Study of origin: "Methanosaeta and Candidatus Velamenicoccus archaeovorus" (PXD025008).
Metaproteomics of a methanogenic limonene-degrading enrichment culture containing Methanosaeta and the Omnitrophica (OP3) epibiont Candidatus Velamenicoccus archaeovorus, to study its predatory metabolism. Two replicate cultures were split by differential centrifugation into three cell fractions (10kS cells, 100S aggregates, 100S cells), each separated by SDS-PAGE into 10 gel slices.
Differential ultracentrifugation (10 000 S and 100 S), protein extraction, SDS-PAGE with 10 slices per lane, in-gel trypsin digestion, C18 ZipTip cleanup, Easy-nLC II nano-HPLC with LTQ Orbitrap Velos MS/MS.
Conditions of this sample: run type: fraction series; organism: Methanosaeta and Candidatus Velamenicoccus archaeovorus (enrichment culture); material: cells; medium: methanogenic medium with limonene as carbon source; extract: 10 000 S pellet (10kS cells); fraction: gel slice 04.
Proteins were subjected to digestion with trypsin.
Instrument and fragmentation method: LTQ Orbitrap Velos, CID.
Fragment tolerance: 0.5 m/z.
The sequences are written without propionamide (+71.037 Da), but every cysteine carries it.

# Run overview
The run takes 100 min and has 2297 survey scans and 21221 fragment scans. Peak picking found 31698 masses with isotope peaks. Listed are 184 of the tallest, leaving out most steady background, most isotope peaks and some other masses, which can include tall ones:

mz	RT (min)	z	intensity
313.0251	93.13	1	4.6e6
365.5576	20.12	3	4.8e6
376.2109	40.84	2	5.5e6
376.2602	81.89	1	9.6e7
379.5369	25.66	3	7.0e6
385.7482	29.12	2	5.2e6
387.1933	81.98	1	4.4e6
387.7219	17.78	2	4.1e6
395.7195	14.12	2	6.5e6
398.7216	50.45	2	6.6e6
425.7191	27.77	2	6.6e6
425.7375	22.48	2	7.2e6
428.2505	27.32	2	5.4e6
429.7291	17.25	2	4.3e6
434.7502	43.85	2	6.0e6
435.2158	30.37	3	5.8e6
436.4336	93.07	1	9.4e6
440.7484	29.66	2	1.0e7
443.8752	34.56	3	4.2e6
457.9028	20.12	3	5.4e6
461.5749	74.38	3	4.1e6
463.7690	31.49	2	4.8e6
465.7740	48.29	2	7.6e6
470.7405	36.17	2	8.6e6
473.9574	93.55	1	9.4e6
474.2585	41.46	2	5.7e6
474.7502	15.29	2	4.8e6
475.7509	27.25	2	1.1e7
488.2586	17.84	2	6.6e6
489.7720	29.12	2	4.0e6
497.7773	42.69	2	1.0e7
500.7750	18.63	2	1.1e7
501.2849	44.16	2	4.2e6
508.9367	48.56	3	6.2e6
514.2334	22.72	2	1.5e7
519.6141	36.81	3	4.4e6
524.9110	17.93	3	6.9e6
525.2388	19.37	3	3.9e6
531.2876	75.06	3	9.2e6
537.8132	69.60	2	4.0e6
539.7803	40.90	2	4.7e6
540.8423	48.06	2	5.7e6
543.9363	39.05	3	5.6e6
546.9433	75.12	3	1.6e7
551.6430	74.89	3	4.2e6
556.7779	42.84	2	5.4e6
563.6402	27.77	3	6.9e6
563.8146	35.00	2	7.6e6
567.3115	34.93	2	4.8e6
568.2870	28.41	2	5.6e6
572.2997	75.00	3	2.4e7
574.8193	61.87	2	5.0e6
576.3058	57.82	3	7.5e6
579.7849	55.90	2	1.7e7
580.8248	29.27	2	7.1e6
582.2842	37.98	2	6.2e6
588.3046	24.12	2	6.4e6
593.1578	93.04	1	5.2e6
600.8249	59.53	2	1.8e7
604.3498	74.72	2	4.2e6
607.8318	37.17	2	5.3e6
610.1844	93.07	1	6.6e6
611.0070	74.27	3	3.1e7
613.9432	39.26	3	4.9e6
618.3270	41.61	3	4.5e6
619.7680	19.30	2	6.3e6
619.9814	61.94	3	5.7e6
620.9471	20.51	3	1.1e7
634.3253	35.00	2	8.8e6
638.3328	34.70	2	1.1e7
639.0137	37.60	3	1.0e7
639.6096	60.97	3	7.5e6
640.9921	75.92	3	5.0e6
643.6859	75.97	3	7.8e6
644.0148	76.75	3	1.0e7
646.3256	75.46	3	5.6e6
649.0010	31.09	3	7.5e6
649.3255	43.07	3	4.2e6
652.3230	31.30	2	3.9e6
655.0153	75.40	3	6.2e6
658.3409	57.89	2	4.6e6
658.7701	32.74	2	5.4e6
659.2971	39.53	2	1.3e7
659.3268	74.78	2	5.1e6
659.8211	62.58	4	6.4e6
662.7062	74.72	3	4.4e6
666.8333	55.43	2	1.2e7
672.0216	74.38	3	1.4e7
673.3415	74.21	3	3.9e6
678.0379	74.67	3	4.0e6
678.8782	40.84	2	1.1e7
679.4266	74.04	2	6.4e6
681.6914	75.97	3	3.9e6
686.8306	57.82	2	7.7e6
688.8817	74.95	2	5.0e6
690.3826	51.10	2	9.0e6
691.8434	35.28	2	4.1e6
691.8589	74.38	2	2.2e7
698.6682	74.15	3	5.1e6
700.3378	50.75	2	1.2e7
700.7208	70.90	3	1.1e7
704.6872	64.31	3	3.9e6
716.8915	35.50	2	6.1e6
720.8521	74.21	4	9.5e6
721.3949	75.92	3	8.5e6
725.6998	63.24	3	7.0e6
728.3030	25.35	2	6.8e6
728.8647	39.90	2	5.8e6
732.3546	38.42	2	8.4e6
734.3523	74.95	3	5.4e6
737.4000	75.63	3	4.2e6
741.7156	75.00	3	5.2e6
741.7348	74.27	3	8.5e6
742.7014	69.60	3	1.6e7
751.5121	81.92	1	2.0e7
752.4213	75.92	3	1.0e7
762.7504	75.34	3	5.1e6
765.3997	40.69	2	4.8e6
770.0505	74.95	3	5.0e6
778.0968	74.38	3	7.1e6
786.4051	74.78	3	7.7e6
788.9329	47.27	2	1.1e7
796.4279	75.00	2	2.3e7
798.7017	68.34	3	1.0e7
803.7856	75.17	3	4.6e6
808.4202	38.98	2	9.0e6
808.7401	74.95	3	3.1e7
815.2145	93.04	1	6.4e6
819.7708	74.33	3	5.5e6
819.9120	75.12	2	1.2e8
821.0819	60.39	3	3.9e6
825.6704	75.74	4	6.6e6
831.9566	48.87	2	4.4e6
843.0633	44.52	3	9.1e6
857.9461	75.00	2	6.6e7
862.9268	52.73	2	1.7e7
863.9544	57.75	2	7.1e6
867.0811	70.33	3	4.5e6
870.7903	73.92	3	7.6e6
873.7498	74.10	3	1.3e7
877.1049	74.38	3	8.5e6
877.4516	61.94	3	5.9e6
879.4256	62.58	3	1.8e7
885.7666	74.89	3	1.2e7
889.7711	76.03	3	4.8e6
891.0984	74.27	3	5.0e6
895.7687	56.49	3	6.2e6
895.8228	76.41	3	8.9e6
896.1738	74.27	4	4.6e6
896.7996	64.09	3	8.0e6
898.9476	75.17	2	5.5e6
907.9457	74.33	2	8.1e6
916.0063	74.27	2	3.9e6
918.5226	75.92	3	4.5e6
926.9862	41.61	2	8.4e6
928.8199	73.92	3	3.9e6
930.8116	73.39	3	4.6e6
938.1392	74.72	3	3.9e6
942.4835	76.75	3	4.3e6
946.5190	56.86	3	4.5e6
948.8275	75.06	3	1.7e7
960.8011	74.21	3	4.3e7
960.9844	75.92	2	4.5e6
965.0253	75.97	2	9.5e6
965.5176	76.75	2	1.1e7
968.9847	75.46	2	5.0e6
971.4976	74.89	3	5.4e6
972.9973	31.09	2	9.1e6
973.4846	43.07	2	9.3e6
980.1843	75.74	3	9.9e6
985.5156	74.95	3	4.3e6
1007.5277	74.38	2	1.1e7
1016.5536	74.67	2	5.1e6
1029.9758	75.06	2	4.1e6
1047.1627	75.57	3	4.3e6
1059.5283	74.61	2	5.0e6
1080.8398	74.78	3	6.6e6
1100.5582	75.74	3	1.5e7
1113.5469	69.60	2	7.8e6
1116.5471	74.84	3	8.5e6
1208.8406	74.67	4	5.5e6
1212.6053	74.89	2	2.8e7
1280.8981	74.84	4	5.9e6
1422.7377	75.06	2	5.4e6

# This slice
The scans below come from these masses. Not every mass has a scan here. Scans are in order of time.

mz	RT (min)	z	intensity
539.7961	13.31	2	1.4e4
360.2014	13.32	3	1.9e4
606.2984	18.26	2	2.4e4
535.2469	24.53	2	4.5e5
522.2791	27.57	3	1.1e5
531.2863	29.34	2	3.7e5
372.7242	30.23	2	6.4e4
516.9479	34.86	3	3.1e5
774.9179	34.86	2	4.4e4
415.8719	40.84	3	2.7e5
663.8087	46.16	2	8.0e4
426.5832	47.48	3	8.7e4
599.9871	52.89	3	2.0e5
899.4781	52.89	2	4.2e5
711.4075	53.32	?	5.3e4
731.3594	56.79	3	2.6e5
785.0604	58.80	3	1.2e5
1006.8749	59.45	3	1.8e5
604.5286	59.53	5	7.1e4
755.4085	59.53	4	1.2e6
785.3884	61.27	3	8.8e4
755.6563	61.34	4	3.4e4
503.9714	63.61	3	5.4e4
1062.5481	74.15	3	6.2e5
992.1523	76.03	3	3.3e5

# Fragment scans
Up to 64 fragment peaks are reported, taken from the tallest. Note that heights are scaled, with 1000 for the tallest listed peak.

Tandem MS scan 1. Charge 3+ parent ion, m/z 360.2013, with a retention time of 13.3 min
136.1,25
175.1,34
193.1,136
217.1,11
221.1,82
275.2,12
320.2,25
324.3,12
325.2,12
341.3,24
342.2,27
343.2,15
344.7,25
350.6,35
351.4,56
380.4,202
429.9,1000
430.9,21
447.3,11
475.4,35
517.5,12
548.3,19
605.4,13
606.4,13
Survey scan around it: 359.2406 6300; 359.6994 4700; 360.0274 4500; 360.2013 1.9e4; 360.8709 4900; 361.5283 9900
Ion assignments:
mz,ion
344.7,y6++
380.4,y7++
429.9,y8++
341.3,y9+++
221.1,b2
320.2,b3
193.1,a2
136.1,Imm-Y
Match: GYVAAEVNKK
Confidence: high, 90%

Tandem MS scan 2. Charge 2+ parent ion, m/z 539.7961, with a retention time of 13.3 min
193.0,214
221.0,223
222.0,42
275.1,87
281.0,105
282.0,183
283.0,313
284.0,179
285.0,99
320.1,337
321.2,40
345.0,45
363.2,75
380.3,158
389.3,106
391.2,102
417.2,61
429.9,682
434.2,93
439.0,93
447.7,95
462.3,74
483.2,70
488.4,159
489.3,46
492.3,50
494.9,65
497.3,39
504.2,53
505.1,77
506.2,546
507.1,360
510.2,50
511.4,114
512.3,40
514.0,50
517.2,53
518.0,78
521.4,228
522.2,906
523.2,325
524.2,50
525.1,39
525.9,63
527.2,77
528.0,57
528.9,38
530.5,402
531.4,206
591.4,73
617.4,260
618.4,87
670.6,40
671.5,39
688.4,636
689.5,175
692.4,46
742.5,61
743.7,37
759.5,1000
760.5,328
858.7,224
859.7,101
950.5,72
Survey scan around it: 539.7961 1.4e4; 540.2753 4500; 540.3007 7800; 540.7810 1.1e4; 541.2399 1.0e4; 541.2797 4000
Same neutral mass as scan 1, at another charge and at about the same time. The peaks in common include scan 1's b2, b3, y6++, y7++ and y8++.
Ion assignments:
mz,ion
275.1,y2
389.3,y3
488.4,y4
617.4,y5
688.4,y6
345.0,y6++
759.5,y7
380.3,y7++
858.7,y8
429.9,y8++
511.4,y9++
221.0,b2
320.1,b3
391.2,b4
462.3,b5
591.4,b6
742.5,y7-NH3
193.0,a2
363.2,a4
434.2,a5
530.5,p-H2O++
489.3,y4 iso1
618.4,y5 iso1
689.5,y6 iso1
760.5,y7 iso1
859.7,y8 iso1
Match: GYVAAEVNKK
Confidence: very high, 99%

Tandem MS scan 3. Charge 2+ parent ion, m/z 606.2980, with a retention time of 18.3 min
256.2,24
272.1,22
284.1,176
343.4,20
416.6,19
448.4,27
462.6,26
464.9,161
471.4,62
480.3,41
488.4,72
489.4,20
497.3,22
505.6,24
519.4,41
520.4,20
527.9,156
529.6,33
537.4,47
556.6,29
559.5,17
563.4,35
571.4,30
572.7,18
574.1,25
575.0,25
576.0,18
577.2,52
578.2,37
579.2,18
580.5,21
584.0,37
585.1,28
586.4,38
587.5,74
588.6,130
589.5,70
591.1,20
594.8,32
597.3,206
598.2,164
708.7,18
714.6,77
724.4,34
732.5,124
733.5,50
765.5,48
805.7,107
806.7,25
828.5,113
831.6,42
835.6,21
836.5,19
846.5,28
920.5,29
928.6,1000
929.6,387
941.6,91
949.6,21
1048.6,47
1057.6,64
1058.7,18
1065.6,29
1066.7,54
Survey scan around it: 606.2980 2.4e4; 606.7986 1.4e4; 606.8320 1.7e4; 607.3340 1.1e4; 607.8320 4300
Ion assignments:
mz,ion
488.4,y4
732.5,y6
831.6,y7
928.6,y8
464.9,y8++
1057.6,y9
284.1,b3
480.3,b5
724.4,b7
1065.6,b10
471.4,y4-NH3
586.4,y5-NH3
920.5,b9-NH3
256.2,a3
597.3,p-H2O++
489.4,y4 iso1
733.5,y6 iso1
929.6,y8 iso1
1058.7,y9 iso1
Match: GPEPVEDNVQK
Confidence: very high, 99%

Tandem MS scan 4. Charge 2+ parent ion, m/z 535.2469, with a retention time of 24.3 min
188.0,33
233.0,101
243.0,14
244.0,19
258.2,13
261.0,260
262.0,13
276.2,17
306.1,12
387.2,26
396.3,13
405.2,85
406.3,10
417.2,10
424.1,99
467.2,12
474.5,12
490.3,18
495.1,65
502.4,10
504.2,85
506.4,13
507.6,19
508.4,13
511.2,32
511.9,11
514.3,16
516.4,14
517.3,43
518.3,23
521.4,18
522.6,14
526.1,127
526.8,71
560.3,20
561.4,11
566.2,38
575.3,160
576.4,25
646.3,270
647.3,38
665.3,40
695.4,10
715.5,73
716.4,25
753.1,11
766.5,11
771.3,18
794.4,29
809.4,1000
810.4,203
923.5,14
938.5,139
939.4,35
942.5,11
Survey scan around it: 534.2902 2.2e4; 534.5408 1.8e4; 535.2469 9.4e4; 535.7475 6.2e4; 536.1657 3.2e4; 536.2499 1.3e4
Ion assignments:
mz,ion
405.2,y3
504.2,y4
575.3,y5
646.3,y6
809.4,y7
938.5,y8
261.0,b2
424.1,b3
495.1,b4
566.2,b5
665.3,b6
794.4,b7
387.2,y3-H2O
233.0,a2
526.1,p-H2O++
406.3,y3 iso1
576.4,y5 iso1
810.4,y7 iso1
939.4,y8 iso1
Match: MEYAAVEEK
Confidence: very high, 99%

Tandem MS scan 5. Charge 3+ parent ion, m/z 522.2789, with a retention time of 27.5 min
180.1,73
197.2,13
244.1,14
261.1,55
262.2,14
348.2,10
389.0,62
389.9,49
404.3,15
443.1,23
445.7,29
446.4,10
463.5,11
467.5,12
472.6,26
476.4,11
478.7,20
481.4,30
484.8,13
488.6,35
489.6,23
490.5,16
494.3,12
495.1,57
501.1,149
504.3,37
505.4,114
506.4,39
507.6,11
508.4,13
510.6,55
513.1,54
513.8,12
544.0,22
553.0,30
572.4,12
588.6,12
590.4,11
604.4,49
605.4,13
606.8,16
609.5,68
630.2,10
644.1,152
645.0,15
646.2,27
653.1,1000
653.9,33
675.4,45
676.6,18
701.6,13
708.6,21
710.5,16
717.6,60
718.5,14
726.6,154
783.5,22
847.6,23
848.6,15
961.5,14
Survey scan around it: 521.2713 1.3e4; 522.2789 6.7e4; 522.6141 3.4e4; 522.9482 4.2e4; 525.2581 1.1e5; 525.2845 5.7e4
Ion assignments:
mz,ion
505.4,y5
604.4,y6
675.4,y7
847.6,y9
488.6,y10++
553.0,y11++
609.5,y12++
653.1,y13++
726.6,y14++
261.1,b2
445.7,b8++
481.4,b9++
644.1,y13-H2O++
506.4,y5 iso1
605.4,y6 iso1
676.6,y7 iso1
848.6,y9 iso1
Match: LM[Oxidation]SLEKGDAVTSVAK
Confidence: very high, 99%

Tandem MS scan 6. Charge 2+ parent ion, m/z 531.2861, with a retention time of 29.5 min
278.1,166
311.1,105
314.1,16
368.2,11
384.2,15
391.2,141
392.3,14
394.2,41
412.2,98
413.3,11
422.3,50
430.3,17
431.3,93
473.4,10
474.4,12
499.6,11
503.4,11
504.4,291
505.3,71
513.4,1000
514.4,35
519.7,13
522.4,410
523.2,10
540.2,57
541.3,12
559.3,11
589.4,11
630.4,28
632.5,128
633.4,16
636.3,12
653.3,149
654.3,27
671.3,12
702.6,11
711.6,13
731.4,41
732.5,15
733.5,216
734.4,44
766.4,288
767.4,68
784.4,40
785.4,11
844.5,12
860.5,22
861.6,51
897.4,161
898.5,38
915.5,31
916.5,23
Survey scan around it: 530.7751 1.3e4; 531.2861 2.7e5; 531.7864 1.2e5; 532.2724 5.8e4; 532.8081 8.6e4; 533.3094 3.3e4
Ion assignments:
mz,ion
278.1,y2
391.2,y3
504.4,y4
632.5,y5
733.5,y6
861.6,y7
431.3,y7++
784.4,b7
422.3,y7-H2O++
311.1,b3-H2O
412.2,b4-H2O
540.2,b5-H2O
653.3,b6-H2O
766.4,b7-H2O
897.4,b8-H2O
522.4,p-H2O++
392.3,y3 iso1
505.3,y4 iso1
633.4,y5 iso1
734.4,y6 iso1
785.4,b7 iso1
Match: EAQTQLLMK
Confidence: very high, 99%

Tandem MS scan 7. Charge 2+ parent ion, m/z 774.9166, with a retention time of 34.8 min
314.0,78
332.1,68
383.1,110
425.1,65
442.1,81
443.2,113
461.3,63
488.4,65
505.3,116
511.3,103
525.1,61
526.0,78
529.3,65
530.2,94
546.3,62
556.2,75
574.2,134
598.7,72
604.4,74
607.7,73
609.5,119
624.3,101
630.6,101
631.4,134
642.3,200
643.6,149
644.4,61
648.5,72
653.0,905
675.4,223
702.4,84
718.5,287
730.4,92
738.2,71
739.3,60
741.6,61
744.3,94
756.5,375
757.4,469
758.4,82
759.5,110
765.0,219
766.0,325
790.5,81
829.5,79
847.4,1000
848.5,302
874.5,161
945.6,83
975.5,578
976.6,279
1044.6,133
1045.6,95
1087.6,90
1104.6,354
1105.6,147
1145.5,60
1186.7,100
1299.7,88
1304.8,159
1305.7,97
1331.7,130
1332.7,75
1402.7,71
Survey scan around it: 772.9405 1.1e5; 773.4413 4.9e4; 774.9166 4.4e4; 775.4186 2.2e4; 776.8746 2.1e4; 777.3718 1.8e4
Relative to scan 5, the neutral mass is about 16.00 Da lighter. Shared peaks include scan 5's y5, y6, y7, y9, y12++ and y13++. Moved by the same mass, divided by the ion's charge: that scan's y14++ to 718.5.
Ion assignments:
mz,ion
505.3,y5
604.4,y6
675.4,y7
790.5,y8
847.4,y9
975.5,y10
1104.6,y11
609.5,y12++
1304.8,y13
653.0,y13++
718.5,y14++
332.1,b3
574.2,b5
702.4,b6
759.5,b7
874.5,b8
1044.6,b10
1145.5,b11
1331.7,b13
1402.7,b14
829.5,y9-H2O
1087.6,y11-NH3
314.0,b3-H2O
556.2,b5-H2O
546.3,a5
766.0,p-H2O++
848.5,y9 iso1
976.6,y10 iso1
1045.6,b10 iso1
1105.6,y11 iso1
1305.7,y13 iso1
1332.7,b13 iso1
Match: LMSLEKGDAVTSVAK
Confidence: very high, 99%

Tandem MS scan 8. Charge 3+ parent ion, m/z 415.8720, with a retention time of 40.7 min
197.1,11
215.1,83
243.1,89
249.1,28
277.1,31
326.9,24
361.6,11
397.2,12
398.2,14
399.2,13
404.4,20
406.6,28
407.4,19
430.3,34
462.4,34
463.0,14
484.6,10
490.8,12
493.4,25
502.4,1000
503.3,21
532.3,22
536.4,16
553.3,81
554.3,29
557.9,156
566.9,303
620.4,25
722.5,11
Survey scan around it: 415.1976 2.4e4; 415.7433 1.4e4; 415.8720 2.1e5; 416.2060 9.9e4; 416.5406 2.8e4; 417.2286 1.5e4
Ion assignments:
mz,ion
430.3,y6++
502.4,y8++
566.9,y9++
243.1,b2
493.4,y8-H2O++
557.9,y9-H2O++
215.1,a2
Match: LEGSHWDFVR
Confidence: very high, 99%

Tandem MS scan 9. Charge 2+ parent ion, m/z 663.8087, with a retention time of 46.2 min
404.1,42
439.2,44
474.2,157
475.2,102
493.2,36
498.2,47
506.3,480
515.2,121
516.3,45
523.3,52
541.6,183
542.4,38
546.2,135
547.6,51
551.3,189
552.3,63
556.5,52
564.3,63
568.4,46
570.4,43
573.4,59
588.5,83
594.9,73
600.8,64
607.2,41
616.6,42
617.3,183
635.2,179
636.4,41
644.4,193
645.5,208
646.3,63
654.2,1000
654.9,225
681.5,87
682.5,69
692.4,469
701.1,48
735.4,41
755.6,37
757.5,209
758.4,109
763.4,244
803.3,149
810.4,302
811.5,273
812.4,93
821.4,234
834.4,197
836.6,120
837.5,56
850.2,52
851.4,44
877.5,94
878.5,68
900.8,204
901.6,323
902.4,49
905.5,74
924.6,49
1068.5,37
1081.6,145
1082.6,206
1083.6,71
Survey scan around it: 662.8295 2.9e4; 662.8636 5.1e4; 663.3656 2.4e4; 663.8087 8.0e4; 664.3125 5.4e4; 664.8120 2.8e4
Ion assignments:
mz,ion
506.3,y4
692.4,y5
763.4,y6
834.4,y7
905.5,y8
1068.5,y9
493.2,b4
564.3,b5
635.2,b6
821.4,b7
1081.6,b9
404.1,b3-H2O
546.2,b5-H2O
617.3,b6-H2O
803.3,b7-H2O
636.4,b6 iso1
Match: EEYAAAWPYAR
Confidence: very high, 99%

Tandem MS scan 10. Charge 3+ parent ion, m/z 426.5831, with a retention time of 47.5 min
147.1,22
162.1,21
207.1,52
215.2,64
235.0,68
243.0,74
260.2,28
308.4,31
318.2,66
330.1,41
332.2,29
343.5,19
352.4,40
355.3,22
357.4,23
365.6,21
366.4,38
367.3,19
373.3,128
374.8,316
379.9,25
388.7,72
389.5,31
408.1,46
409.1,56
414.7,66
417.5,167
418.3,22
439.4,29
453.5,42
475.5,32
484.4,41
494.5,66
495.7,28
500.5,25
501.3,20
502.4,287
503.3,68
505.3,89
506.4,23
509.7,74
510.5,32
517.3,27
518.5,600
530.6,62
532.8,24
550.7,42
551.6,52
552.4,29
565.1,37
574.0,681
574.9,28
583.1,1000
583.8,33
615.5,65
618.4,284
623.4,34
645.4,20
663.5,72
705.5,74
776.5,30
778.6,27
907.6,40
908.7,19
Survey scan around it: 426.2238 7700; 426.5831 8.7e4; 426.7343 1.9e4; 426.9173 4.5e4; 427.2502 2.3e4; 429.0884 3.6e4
Ion assignments:
mz,ion
147.1,y1
260.2,y2
373.3,y3
502.4,y4
615.5,y5
308.4,y5++
778.6,y6
907.6,y7
518.5,y8++
583.1,y9++
500.5,b4
663.5,b5
332.2,b5++
776.5,b6
484.4,y4-H2O
574.0,y9-H2O++
645.4,b5-H2O
215.2,a2
503.3,y4 iso1
908.7,y7 iso1
Match: IEKEYLELLK
Confidence: very high, 99%

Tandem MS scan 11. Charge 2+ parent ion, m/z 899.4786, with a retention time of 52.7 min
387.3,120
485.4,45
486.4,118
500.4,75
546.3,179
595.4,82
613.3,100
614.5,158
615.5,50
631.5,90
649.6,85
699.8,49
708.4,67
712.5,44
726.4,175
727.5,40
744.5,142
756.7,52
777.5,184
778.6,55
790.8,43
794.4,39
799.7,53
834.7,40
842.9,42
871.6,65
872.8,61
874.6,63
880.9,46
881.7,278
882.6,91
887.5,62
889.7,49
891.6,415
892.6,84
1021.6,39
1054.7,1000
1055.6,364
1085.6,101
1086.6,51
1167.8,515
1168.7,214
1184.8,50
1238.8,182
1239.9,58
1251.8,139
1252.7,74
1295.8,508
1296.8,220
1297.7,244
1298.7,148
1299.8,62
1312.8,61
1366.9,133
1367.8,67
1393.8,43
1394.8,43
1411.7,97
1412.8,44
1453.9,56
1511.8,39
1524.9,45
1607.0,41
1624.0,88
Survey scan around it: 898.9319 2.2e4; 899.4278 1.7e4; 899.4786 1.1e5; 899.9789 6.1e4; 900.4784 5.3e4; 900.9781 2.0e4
Ion assignments:
mz,ion
387.3,y3
486.4,y4
614.5,y5
777.5,y6
891.6,y7
1054.7,y8
1167.8,y9
1238.8,y10
1295.8,y11
1366.9,y12
1453.9,y13
799.7,y15++
631.5,b8
744.5,b9
1021.6,b11
1184.8,b12
1312.8,b13
1411.7,b14
1524.9,b15
1624.0,b16
874.6,y7-NH3
485.4,b6-H2O
613.3,b8-H2O
726.4,b9-H2O
1393.8,b14-H2O
1394.8,b14-NH3
1607.0,b16-NH3
615.5,y5 iso1
778.6,y6 iso1
892.6,y7 iso1
1055.6,y8 iso1
1168.7,y9 iso1
1239.9,y10 iso1
1296.8,y11 iso1
1367.8,y12 iso1
1412.8,b14 iso1
Match: ISGSSAGALYNYQVLVR
Confidence: very high, 99%

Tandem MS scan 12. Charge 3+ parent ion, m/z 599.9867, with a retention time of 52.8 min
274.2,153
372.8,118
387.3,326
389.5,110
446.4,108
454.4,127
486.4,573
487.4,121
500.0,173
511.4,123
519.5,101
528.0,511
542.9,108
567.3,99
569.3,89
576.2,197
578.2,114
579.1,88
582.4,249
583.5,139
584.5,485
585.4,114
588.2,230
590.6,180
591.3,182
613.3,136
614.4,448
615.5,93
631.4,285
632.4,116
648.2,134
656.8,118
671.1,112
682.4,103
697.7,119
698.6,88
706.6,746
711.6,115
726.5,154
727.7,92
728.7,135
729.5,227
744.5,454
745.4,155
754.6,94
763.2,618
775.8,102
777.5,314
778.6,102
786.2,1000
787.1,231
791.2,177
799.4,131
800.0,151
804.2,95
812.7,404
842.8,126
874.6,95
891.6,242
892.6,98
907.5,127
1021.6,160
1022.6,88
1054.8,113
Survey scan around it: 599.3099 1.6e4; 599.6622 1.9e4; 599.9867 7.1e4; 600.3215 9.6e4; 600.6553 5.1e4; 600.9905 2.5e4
Same neutral mass as scan 11, in a different charge state and at about the same time. Shared peaks include scan 11's b8, b9, b11, y3, y4, y5, y6 and y7.
Ion assignments:
mz,ion
274.2,y2
387.3,y3
486.4,y4
614.4,y5
777.5,y6
891.6,y7
446.4,y7++
528.0,y8++
584.5,y9++
631.4,b8
744.5,b9
372.8,b9++
907.5,b10
454.4,b10++
1021.6,b11
511.4,b11++
656.8,b13++
706.6,b14++
763.2,b15++
812.7,b16++
487.4,y4 iso1
615.5,y5 iso1
632.4,b8 iso1
745.4,b9 iso1
778.6,y6 iso1
892.6,y7 iso1
1022.6,b11 iso1
Match: ISGSSAGALYNYQVLVR
Confidence: very high, 99%

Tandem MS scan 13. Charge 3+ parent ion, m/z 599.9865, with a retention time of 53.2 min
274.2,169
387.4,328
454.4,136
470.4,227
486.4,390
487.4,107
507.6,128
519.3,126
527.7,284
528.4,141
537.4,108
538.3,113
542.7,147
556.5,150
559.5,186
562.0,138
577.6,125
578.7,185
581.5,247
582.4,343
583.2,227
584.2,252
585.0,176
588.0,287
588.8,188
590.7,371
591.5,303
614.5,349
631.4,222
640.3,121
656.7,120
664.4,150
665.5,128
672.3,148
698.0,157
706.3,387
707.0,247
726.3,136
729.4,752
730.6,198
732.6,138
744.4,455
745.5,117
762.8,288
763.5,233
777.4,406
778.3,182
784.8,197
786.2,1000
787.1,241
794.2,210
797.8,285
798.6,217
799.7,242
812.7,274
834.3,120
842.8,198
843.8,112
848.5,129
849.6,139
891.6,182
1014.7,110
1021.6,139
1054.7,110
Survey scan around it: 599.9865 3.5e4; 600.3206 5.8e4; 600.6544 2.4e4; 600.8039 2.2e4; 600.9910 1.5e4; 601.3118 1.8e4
The same precursor as scan 12 and at about the same time. Shared peaks include scan 12's b14++, b16++, y2, y3, y4, y5, y6 and y7.
Ion assignments:
mz,ion
274.2,y2
387.4,y3
486.4,y4
614.5,y5
777.4,y6
891.6,y7
1054.7,y8
799.7,y15++
631.4,b8
744.4,b9
454.4,b10++
1021.6,b11
706.3,b14++
812.7,b16++
487.4,y4 iso1
745.5,b9 iso1
778.3,y6 iso1
Match: ISGSSAGALYNYQVLVR
Confidence: very high, 99%

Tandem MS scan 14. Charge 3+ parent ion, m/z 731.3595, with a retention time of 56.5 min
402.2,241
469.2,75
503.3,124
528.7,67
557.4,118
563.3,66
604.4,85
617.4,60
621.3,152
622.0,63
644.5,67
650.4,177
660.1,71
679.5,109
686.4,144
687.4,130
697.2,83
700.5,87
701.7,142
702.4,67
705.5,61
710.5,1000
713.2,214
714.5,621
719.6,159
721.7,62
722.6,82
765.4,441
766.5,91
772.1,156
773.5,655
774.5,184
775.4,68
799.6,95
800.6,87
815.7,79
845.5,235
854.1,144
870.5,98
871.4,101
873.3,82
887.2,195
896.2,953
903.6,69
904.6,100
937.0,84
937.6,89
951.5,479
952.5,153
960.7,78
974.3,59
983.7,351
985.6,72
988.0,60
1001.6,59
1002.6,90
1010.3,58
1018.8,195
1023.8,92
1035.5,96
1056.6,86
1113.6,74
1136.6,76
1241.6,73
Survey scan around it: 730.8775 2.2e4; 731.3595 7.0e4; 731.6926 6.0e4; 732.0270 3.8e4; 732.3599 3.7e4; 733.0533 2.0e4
Ion assignments:
mz,ion
402.2,y4
503.3,y5
650.4,y6
765.4,y7
951.5,y8
1136.6,y10
604.4,y11++
710.5,y13++
815.7,y15++
873.3,y16++
937.0,y17++
1018.8,y18++
679.5,y18+++
563.3,b5
773.5,b7
870.5,b8
985.6,b9
1056.6,b10
528.7,b10++
1113.6,b11
557.4,b11++
1241.6,b12
621.3,b12++
714.5,b13++
772.1,b14++
845.5,b15++
896.2,b16++
988.0,b18++
1023.8,b19++
705.5,b13-H2O++
887.2,b16-H2O++
766.5,y7 iso1
774.5,b7 iso1
952.5,y8 iso1
Match: GVYKDPLPDAGQWDFTPSAK
Confidence: very high, 99%

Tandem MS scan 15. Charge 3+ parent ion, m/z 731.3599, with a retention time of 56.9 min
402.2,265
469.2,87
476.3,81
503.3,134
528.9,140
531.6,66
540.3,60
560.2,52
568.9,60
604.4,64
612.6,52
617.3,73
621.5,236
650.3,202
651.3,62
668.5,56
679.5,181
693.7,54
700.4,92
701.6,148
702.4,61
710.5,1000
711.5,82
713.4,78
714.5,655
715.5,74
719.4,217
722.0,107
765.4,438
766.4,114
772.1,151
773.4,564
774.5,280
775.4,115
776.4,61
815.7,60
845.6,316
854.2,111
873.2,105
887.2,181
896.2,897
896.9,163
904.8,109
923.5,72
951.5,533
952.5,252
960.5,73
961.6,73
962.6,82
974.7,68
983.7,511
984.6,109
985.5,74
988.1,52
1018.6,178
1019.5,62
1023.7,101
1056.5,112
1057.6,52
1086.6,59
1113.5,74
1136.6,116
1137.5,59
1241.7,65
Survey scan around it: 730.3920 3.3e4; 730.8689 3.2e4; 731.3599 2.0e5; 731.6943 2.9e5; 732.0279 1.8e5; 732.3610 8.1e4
Same precursor as scan 14 and at about the same time. The peaks in common include scan 14's y8, y10, y11++, y13++, y15++, y16++, y18++ and y18+++.
Ion assignments:
mz,ion
402.2,y4
503.3,y5
650.3,y6
765.4,y7
951.5,y8
476.3,y8++
540.3,y9++
1136.6,y10
568.9,y10++
604.4,y11++
710.5,y13++
815.7,y15++
873.2,y16++
1018.6,y18++
679.5,y18+++
773.4,b7
1056.5,b10
528.9,b10++
1113.5,b11
1241.7,b12
621.5,b12++
714.5,b13++
772.1,b14++
845.6,b15++
896.2,b16++
988.1,b18++
1023.7,b19++
651.3,y6 iso1
766.4,y7 iso1
774.5,b7 iso1
952.5,y8 iso1
1057.6,b10 iso1
1137.5,y10 iso1
Match: GVYKDPLPDAGQWDFTPSAK
Confidence: very high, 99%

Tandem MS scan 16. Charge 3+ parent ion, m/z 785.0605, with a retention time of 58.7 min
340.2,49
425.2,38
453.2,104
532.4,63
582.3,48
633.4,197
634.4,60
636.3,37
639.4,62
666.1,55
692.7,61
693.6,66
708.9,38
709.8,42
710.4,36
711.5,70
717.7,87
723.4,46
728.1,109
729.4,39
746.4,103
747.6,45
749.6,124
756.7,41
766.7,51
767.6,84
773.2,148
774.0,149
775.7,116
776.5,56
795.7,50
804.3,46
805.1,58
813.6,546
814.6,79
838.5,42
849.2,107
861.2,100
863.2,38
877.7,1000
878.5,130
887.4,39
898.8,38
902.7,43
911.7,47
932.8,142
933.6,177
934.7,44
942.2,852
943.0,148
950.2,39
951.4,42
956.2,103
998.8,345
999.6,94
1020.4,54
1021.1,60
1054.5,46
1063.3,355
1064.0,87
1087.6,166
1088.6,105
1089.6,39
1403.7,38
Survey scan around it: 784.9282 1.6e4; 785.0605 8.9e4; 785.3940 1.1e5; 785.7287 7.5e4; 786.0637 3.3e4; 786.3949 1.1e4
Ion assignments:
mz,ion
532.4,y5
633.4,y6
746.4,y7
932.8,y8
749.6,y13++
813.6,y15++
849.2,y16++
877.7,y17++
942.2,y18++
998.8,y19++
1063.3,y20++
711.5,b14++
861.2,b16++
911.7,b17++
729.4,y7-NH3
340.2,b3-H2O
453.2,b4-H2O
582.3,b5-H2O
639.4,b6-H2O
710.4,b7-H2O
838.5,b9-H2O
951.4,b10-H2O
1403.7,b14-H2O
634.4,y6 iso1
747.6,y7 iso1
Match: EVEIEGAGALHEGEWITLNGTK
Confidence: very high, 99%

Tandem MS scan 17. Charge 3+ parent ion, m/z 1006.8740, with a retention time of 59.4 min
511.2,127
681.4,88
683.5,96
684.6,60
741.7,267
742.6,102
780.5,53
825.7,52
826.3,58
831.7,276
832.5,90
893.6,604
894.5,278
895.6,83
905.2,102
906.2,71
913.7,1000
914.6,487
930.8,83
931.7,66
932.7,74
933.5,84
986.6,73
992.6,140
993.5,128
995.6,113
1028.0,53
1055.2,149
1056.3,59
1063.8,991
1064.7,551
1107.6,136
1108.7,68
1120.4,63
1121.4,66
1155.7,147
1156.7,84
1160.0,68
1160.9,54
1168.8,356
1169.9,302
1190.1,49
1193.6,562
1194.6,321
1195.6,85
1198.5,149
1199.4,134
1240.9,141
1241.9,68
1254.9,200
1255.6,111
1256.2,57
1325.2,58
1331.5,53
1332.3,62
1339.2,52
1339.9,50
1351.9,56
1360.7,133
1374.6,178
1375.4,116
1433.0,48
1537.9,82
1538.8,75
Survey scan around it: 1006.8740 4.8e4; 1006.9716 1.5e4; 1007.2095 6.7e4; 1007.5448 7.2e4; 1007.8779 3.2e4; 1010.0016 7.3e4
Ion assignments:
mz,ion
511.2,y5
681.4,y7
1155.7,y11
741.7,y14++
913.7,y17++
1028.0,y19++
1168.8,y22++
831.7,y23+++
683.5,b6
1193.6,b11
1537.9,b14
932.7,b17++
1198.5,b22++
1254.9,b23++
1374.6,b26++
893.6,y9 or b8
1063.8,y20++ or b19++
1156.7,y11 iso1
1194.6,b11 iso1
1538.8,b14 iso1
Match: VLQGERPLANDNTELGRFDLVGIPAAPR
Confidence: very high, 99%

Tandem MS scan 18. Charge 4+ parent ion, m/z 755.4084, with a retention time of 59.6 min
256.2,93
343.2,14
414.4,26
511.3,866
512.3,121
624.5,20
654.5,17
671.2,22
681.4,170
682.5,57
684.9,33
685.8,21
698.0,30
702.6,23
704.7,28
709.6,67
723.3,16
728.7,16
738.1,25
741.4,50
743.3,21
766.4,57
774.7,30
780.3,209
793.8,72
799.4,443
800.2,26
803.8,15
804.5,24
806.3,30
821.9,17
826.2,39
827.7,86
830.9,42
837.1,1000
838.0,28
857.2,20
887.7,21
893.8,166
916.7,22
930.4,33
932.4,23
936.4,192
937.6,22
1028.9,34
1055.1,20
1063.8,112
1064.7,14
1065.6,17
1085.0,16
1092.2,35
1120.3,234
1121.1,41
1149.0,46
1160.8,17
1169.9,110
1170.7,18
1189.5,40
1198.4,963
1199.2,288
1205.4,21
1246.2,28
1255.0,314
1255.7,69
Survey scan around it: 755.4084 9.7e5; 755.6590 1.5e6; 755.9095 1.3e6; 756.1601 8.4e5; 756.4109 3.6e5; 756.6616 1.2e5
The same neutral mass as scan 17, at another charge and at about the same time. The peaks in common include scan 17's b22++, b23++, y5 and y7.
Ion assignments:
mz,ion
414.4,y4
511.3,y5
256.2,y5++
681.4,y7
684.9,y13++
806.3,y15++
936.4,y26+++
1169.9,b21++
1198.4,b22++
799.4,b22+++
1255.0,b23++
837.1,b23+++
1063.8,y20++ or b19++
1120.3,y21++ or b20++
512.3,y5 iso1
682.5,y7 iso1
Match: VLQGERPLANDNTELGRFDLVGIPAAPR
Confidence: very high, 99%

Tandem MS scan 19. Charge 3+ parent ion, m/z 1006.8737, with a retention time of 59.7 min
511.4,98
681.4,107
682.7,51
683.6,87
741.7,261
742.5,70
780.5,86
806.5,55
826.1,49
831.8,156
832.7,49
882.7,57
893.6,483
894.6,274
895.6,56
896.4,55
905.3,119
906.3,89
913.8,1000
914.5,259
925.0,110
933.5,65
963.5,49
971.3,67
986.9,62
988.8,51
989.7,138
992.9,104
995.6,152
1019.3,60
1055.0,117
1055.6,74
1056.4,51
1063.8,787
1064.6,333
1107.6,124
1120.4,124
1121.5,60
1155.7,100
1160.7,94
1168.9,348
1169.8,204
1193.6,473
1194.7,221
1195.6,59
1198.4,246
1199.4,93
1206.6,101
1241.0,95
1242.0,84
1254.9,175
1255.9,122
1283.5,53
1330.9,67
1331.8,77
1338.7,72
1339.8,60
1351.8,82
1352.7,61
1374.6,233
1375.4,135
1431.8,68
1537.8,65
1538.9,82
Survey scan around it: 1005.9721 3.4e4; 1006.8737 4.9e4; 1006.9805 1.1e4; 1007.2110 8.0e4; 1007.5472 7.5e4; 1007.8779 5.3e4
The same precursor as scan 17 and at about the same time. Recurring here: that scan's b26++, y5, y7, y11, y14++, y17++, y22++ and y23+++.
Ion assignments:
mz,ion
511.4,y5
681.4,y7
1155.7,y11
741.7,y14++
913.8,y17++
971.3,y18++
1168.9,y22++
831.8,y23+++
683.6,b6
1193.6,b11
1537.8,b14
826.1,b15++
1198.4,b22++
1254.9,b23++
1338.7,b25++
1374.6,b26++
1351.8,y13-NH3
1160.7,b21-H2O++
780.5,y8 or b7
893.6,y9 or b8
1063.8,y20++ or b19++
1120.4,y21++ or b20++
1194.7,b11 iso1
1352.7,y13-NH3 iso1
Match: VLQGERPLANDNTELGRFDLVGIPAAPR
Confidence: very high, 99%

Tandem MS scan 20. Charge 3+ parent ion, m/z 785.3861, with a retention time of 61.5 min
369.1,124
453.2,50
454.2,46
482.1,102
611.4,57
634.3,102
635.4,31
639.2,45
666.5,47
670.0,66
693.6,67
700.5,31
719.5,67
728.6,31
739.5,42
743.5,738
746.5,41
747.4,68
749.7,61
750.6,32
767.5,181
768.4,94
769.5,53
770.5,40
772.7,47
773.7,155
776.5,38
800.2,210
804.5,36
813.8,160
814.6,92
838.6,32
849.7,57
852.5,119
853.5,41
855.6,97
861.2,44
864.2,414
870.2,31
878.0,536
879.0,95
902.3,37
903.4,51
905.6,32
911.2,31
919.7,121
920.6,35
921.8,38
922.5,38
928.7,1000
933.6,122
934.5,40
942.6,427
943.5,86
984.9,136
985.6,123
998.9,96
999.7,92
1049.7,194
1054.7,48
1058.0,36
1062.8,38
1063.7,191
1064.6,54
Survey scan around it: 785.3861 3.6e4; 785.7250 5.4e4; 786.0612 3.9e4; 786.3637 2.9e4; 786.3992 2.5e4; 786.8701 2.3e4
Relative to scan 16, this peptide measures about 0.98 Da heavier. The peaks in common include scan 16's y15++, y17++, y18++, y19++ and y20++.
Ion assignments:
mz,ion
634.3,y6
747.4,y7
933.6,y8
813.8,y15++
878.0,y17++
942.6,y18++
998.9,y19++
1063.7,y20++
804.5,b15++
453.2,b4-H2O
767.5,b8-H2O
635.4,y6 iso1
768.4,b8-H2O iso1
934.5,y8 iso1
Match: EVEIEGAGALHEGEWITLN[Deamidated]GTK
Confidence: high, 95%

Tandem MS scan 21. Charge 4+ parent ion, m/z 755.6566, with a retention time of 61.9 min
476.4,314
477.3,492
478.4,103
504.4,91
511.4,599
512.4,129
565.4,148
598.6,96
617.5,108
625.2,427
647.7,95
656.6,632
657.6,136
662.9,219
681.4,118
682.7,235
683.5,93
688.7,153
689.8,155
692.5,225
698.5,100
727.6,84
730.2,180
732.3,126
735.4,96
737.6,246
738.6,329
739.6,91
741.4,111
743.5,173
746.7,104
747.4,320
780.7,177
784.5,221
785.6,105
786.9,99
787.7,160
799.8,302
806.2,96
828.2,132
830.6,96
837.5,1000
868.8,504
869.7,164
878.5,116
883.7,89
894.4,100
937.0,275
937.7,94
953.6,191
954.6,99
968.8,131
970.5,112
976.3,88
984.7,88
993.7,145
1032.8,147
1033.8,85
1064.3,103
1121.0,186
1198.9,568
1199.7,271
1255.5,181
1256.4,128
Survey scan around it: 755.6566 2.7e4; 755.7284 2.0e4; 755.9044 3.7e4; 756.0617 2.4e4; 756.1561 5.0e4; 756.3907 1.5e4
Ion assignments:
mz,ion
511.4,y5
681.4,y7
656.6,y12++
806.2,y15++
1198.9,b22++
799.8,b22+++
1255.5,b23++
837.5,b23+++
780.7,y8 or b7
1064.3,y20++ or b19++
1121.0,y21++ or b20++
512.4,y5 iso1
Match: VLQGERPLAN[Deamidated]DNTELGRFDLVGIPAAPR
Confidence: very low, 30%
Could also be: VLQGERPLANDN[Deamidated]TELGRFDLVGIPAAPR (very low, 25%); VLQ[Deamidated]GERPLANDNTELGRFDLVGIPAAPR (very low, 20%); VLQGERPLANDNTELGRFDLVGIPAAPR selected as M+1 (very low, 10%)

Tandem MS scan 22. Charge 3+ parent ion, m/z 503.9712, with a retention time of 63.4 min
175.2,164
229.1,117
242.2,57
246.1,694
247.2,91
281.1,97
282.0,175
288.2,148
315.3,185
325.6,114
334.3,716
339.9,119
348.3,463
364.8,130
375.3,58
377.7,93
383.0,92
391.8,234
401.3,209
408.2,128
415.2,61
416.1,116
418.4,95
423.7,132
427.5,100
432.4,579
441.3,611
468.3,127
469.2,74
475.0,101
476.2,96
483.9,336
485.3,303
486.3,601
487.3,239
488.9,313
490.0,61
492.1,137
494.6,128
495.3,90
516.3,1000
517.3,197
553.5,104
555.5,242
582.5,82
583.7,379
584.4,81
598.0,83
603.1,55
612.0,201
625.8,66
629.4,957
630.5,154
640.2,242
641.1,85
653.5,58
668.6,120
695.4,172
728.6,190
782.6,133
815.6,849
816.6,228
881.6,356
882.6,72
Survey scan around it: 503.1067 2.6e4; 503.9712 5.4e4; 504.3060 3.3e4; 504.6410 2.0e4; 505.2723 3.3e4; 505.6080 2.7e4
Ion assignments:
mz,ion
175.2,y1
288.2,y2
401.3,y3
516.3,y4
629.4,y5
315.3,y5++
728.6,y6
364.8,y6++
815.6,y7
242.2,b2
485.3,b4
582.5,b5
695.4,b6
348.3,b6++
782.6,b7
391.8,b7++
881.6,b8
441.3,b8++
555.5,b10++
612.0,b11++
668.6,b12++
625.8,y11-H2O++
468.3,b4-NH3
432.4,b8-H2O++
488.9,b9-H2O++
603.1,b11-H2O++
517.3,y4 iso1
630.5,y5 iso1
816.6,y7 iso1
882.6,b8 iso1
Match: IKENPLSVIDLIR
Confidence: very high, 99%

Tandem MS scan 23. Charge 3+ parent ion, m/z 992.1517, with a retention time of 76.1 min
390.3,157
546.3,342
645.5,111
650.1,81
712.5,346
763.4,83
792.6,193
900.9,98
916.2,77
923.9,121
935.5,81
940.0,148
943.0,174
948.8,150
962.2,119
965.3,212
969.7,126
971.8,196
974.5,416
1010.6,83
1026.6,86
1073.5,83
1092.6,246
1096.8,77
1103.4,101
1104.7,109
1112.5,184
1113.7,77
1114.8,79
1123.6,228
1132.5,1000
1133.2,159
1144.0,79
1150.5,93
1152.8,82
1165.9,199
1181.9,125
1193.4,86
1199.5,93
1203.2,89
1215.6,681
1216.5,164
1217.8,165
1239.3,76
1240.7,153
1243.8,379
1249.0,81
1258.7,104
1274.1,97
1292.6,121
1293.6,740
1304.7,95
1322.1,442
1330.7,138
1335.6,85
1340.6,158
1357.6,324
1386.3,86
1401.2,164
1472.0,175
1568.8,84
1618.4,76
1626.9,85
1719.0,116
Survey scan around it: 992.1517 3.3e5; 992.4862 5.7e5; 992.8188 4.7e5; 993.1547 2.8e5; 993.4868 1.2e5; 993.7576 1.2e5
Ion assignments:
mz,ion
390.3,y4
546.3,y6
645.5,y7
792.6,y8
650.1,y12++
1132.5,y21++
1181.9,y22++
1274.1,y24++
712.5,b8
1217.8,b12
1330.7,b13
962.2,b19++
1026.6,b20++
1165.9,b22++
1215.6,b23++
1243.8,b24++
1322.1,b26++
1357.6,b27++
Match: AVAGEANVPFFNISGSDFVEMFVGVGASR
Confidence: high, 90%

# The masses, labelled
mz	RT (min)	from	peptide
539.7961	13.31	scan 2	GYVAAEVNKK
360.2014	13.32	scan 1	GYVAAEVNKK
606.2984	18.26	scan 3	GPEPVEDNVQK
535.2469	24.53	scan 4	MEYAAVEEK
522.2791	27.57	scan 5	LM[Oxidation]SLEKGDAVTSVAK
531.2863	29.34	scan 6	EAQTQLLMK
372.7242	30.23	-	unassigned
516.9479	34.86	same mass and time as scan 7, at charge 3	LMSLEKGDAVTSVAK
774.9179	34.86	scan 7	LMSLEKGDAVTSVAK
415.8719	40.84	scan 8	LEGSHWDFVR
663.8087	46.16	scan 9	EEYAAAWPYAR
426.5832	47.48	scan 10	IEKEYLELLK
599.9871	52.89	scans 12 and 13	ISGSSAGALYNYQVLVR
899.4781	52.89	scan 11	ISGSSAGALYNYQVLVR
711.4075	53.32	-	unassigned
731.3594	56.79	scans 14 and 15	GVYKDPLPDAGQWDFTPSAK
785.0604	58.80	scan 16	EVEIEGAGALHEGEWITLNGTK
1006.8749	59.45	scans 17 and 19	VLQGERPLANDNTELGRFDLVGIPAAPR
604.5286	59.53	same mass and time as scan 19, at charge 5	VLQGERPLANDNTELGRFDLVGIPAAPR
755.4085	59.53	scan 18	VLQGERPLANDNTELGRFDLVGIPAAPR
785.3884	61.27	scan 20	EVEIEGAGALHEGEWITLN[Deamidated]GTK
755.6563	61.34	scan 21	VLQGERPLAN[Deamidated]DNTELGRFDLVGIPAAPR (only a guess)
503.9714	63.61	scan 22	IKENPLSVIDLIR
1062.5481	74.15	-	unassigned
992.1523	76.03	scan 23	AVAGEANVPFFNISGSDFVEMFVGVGASR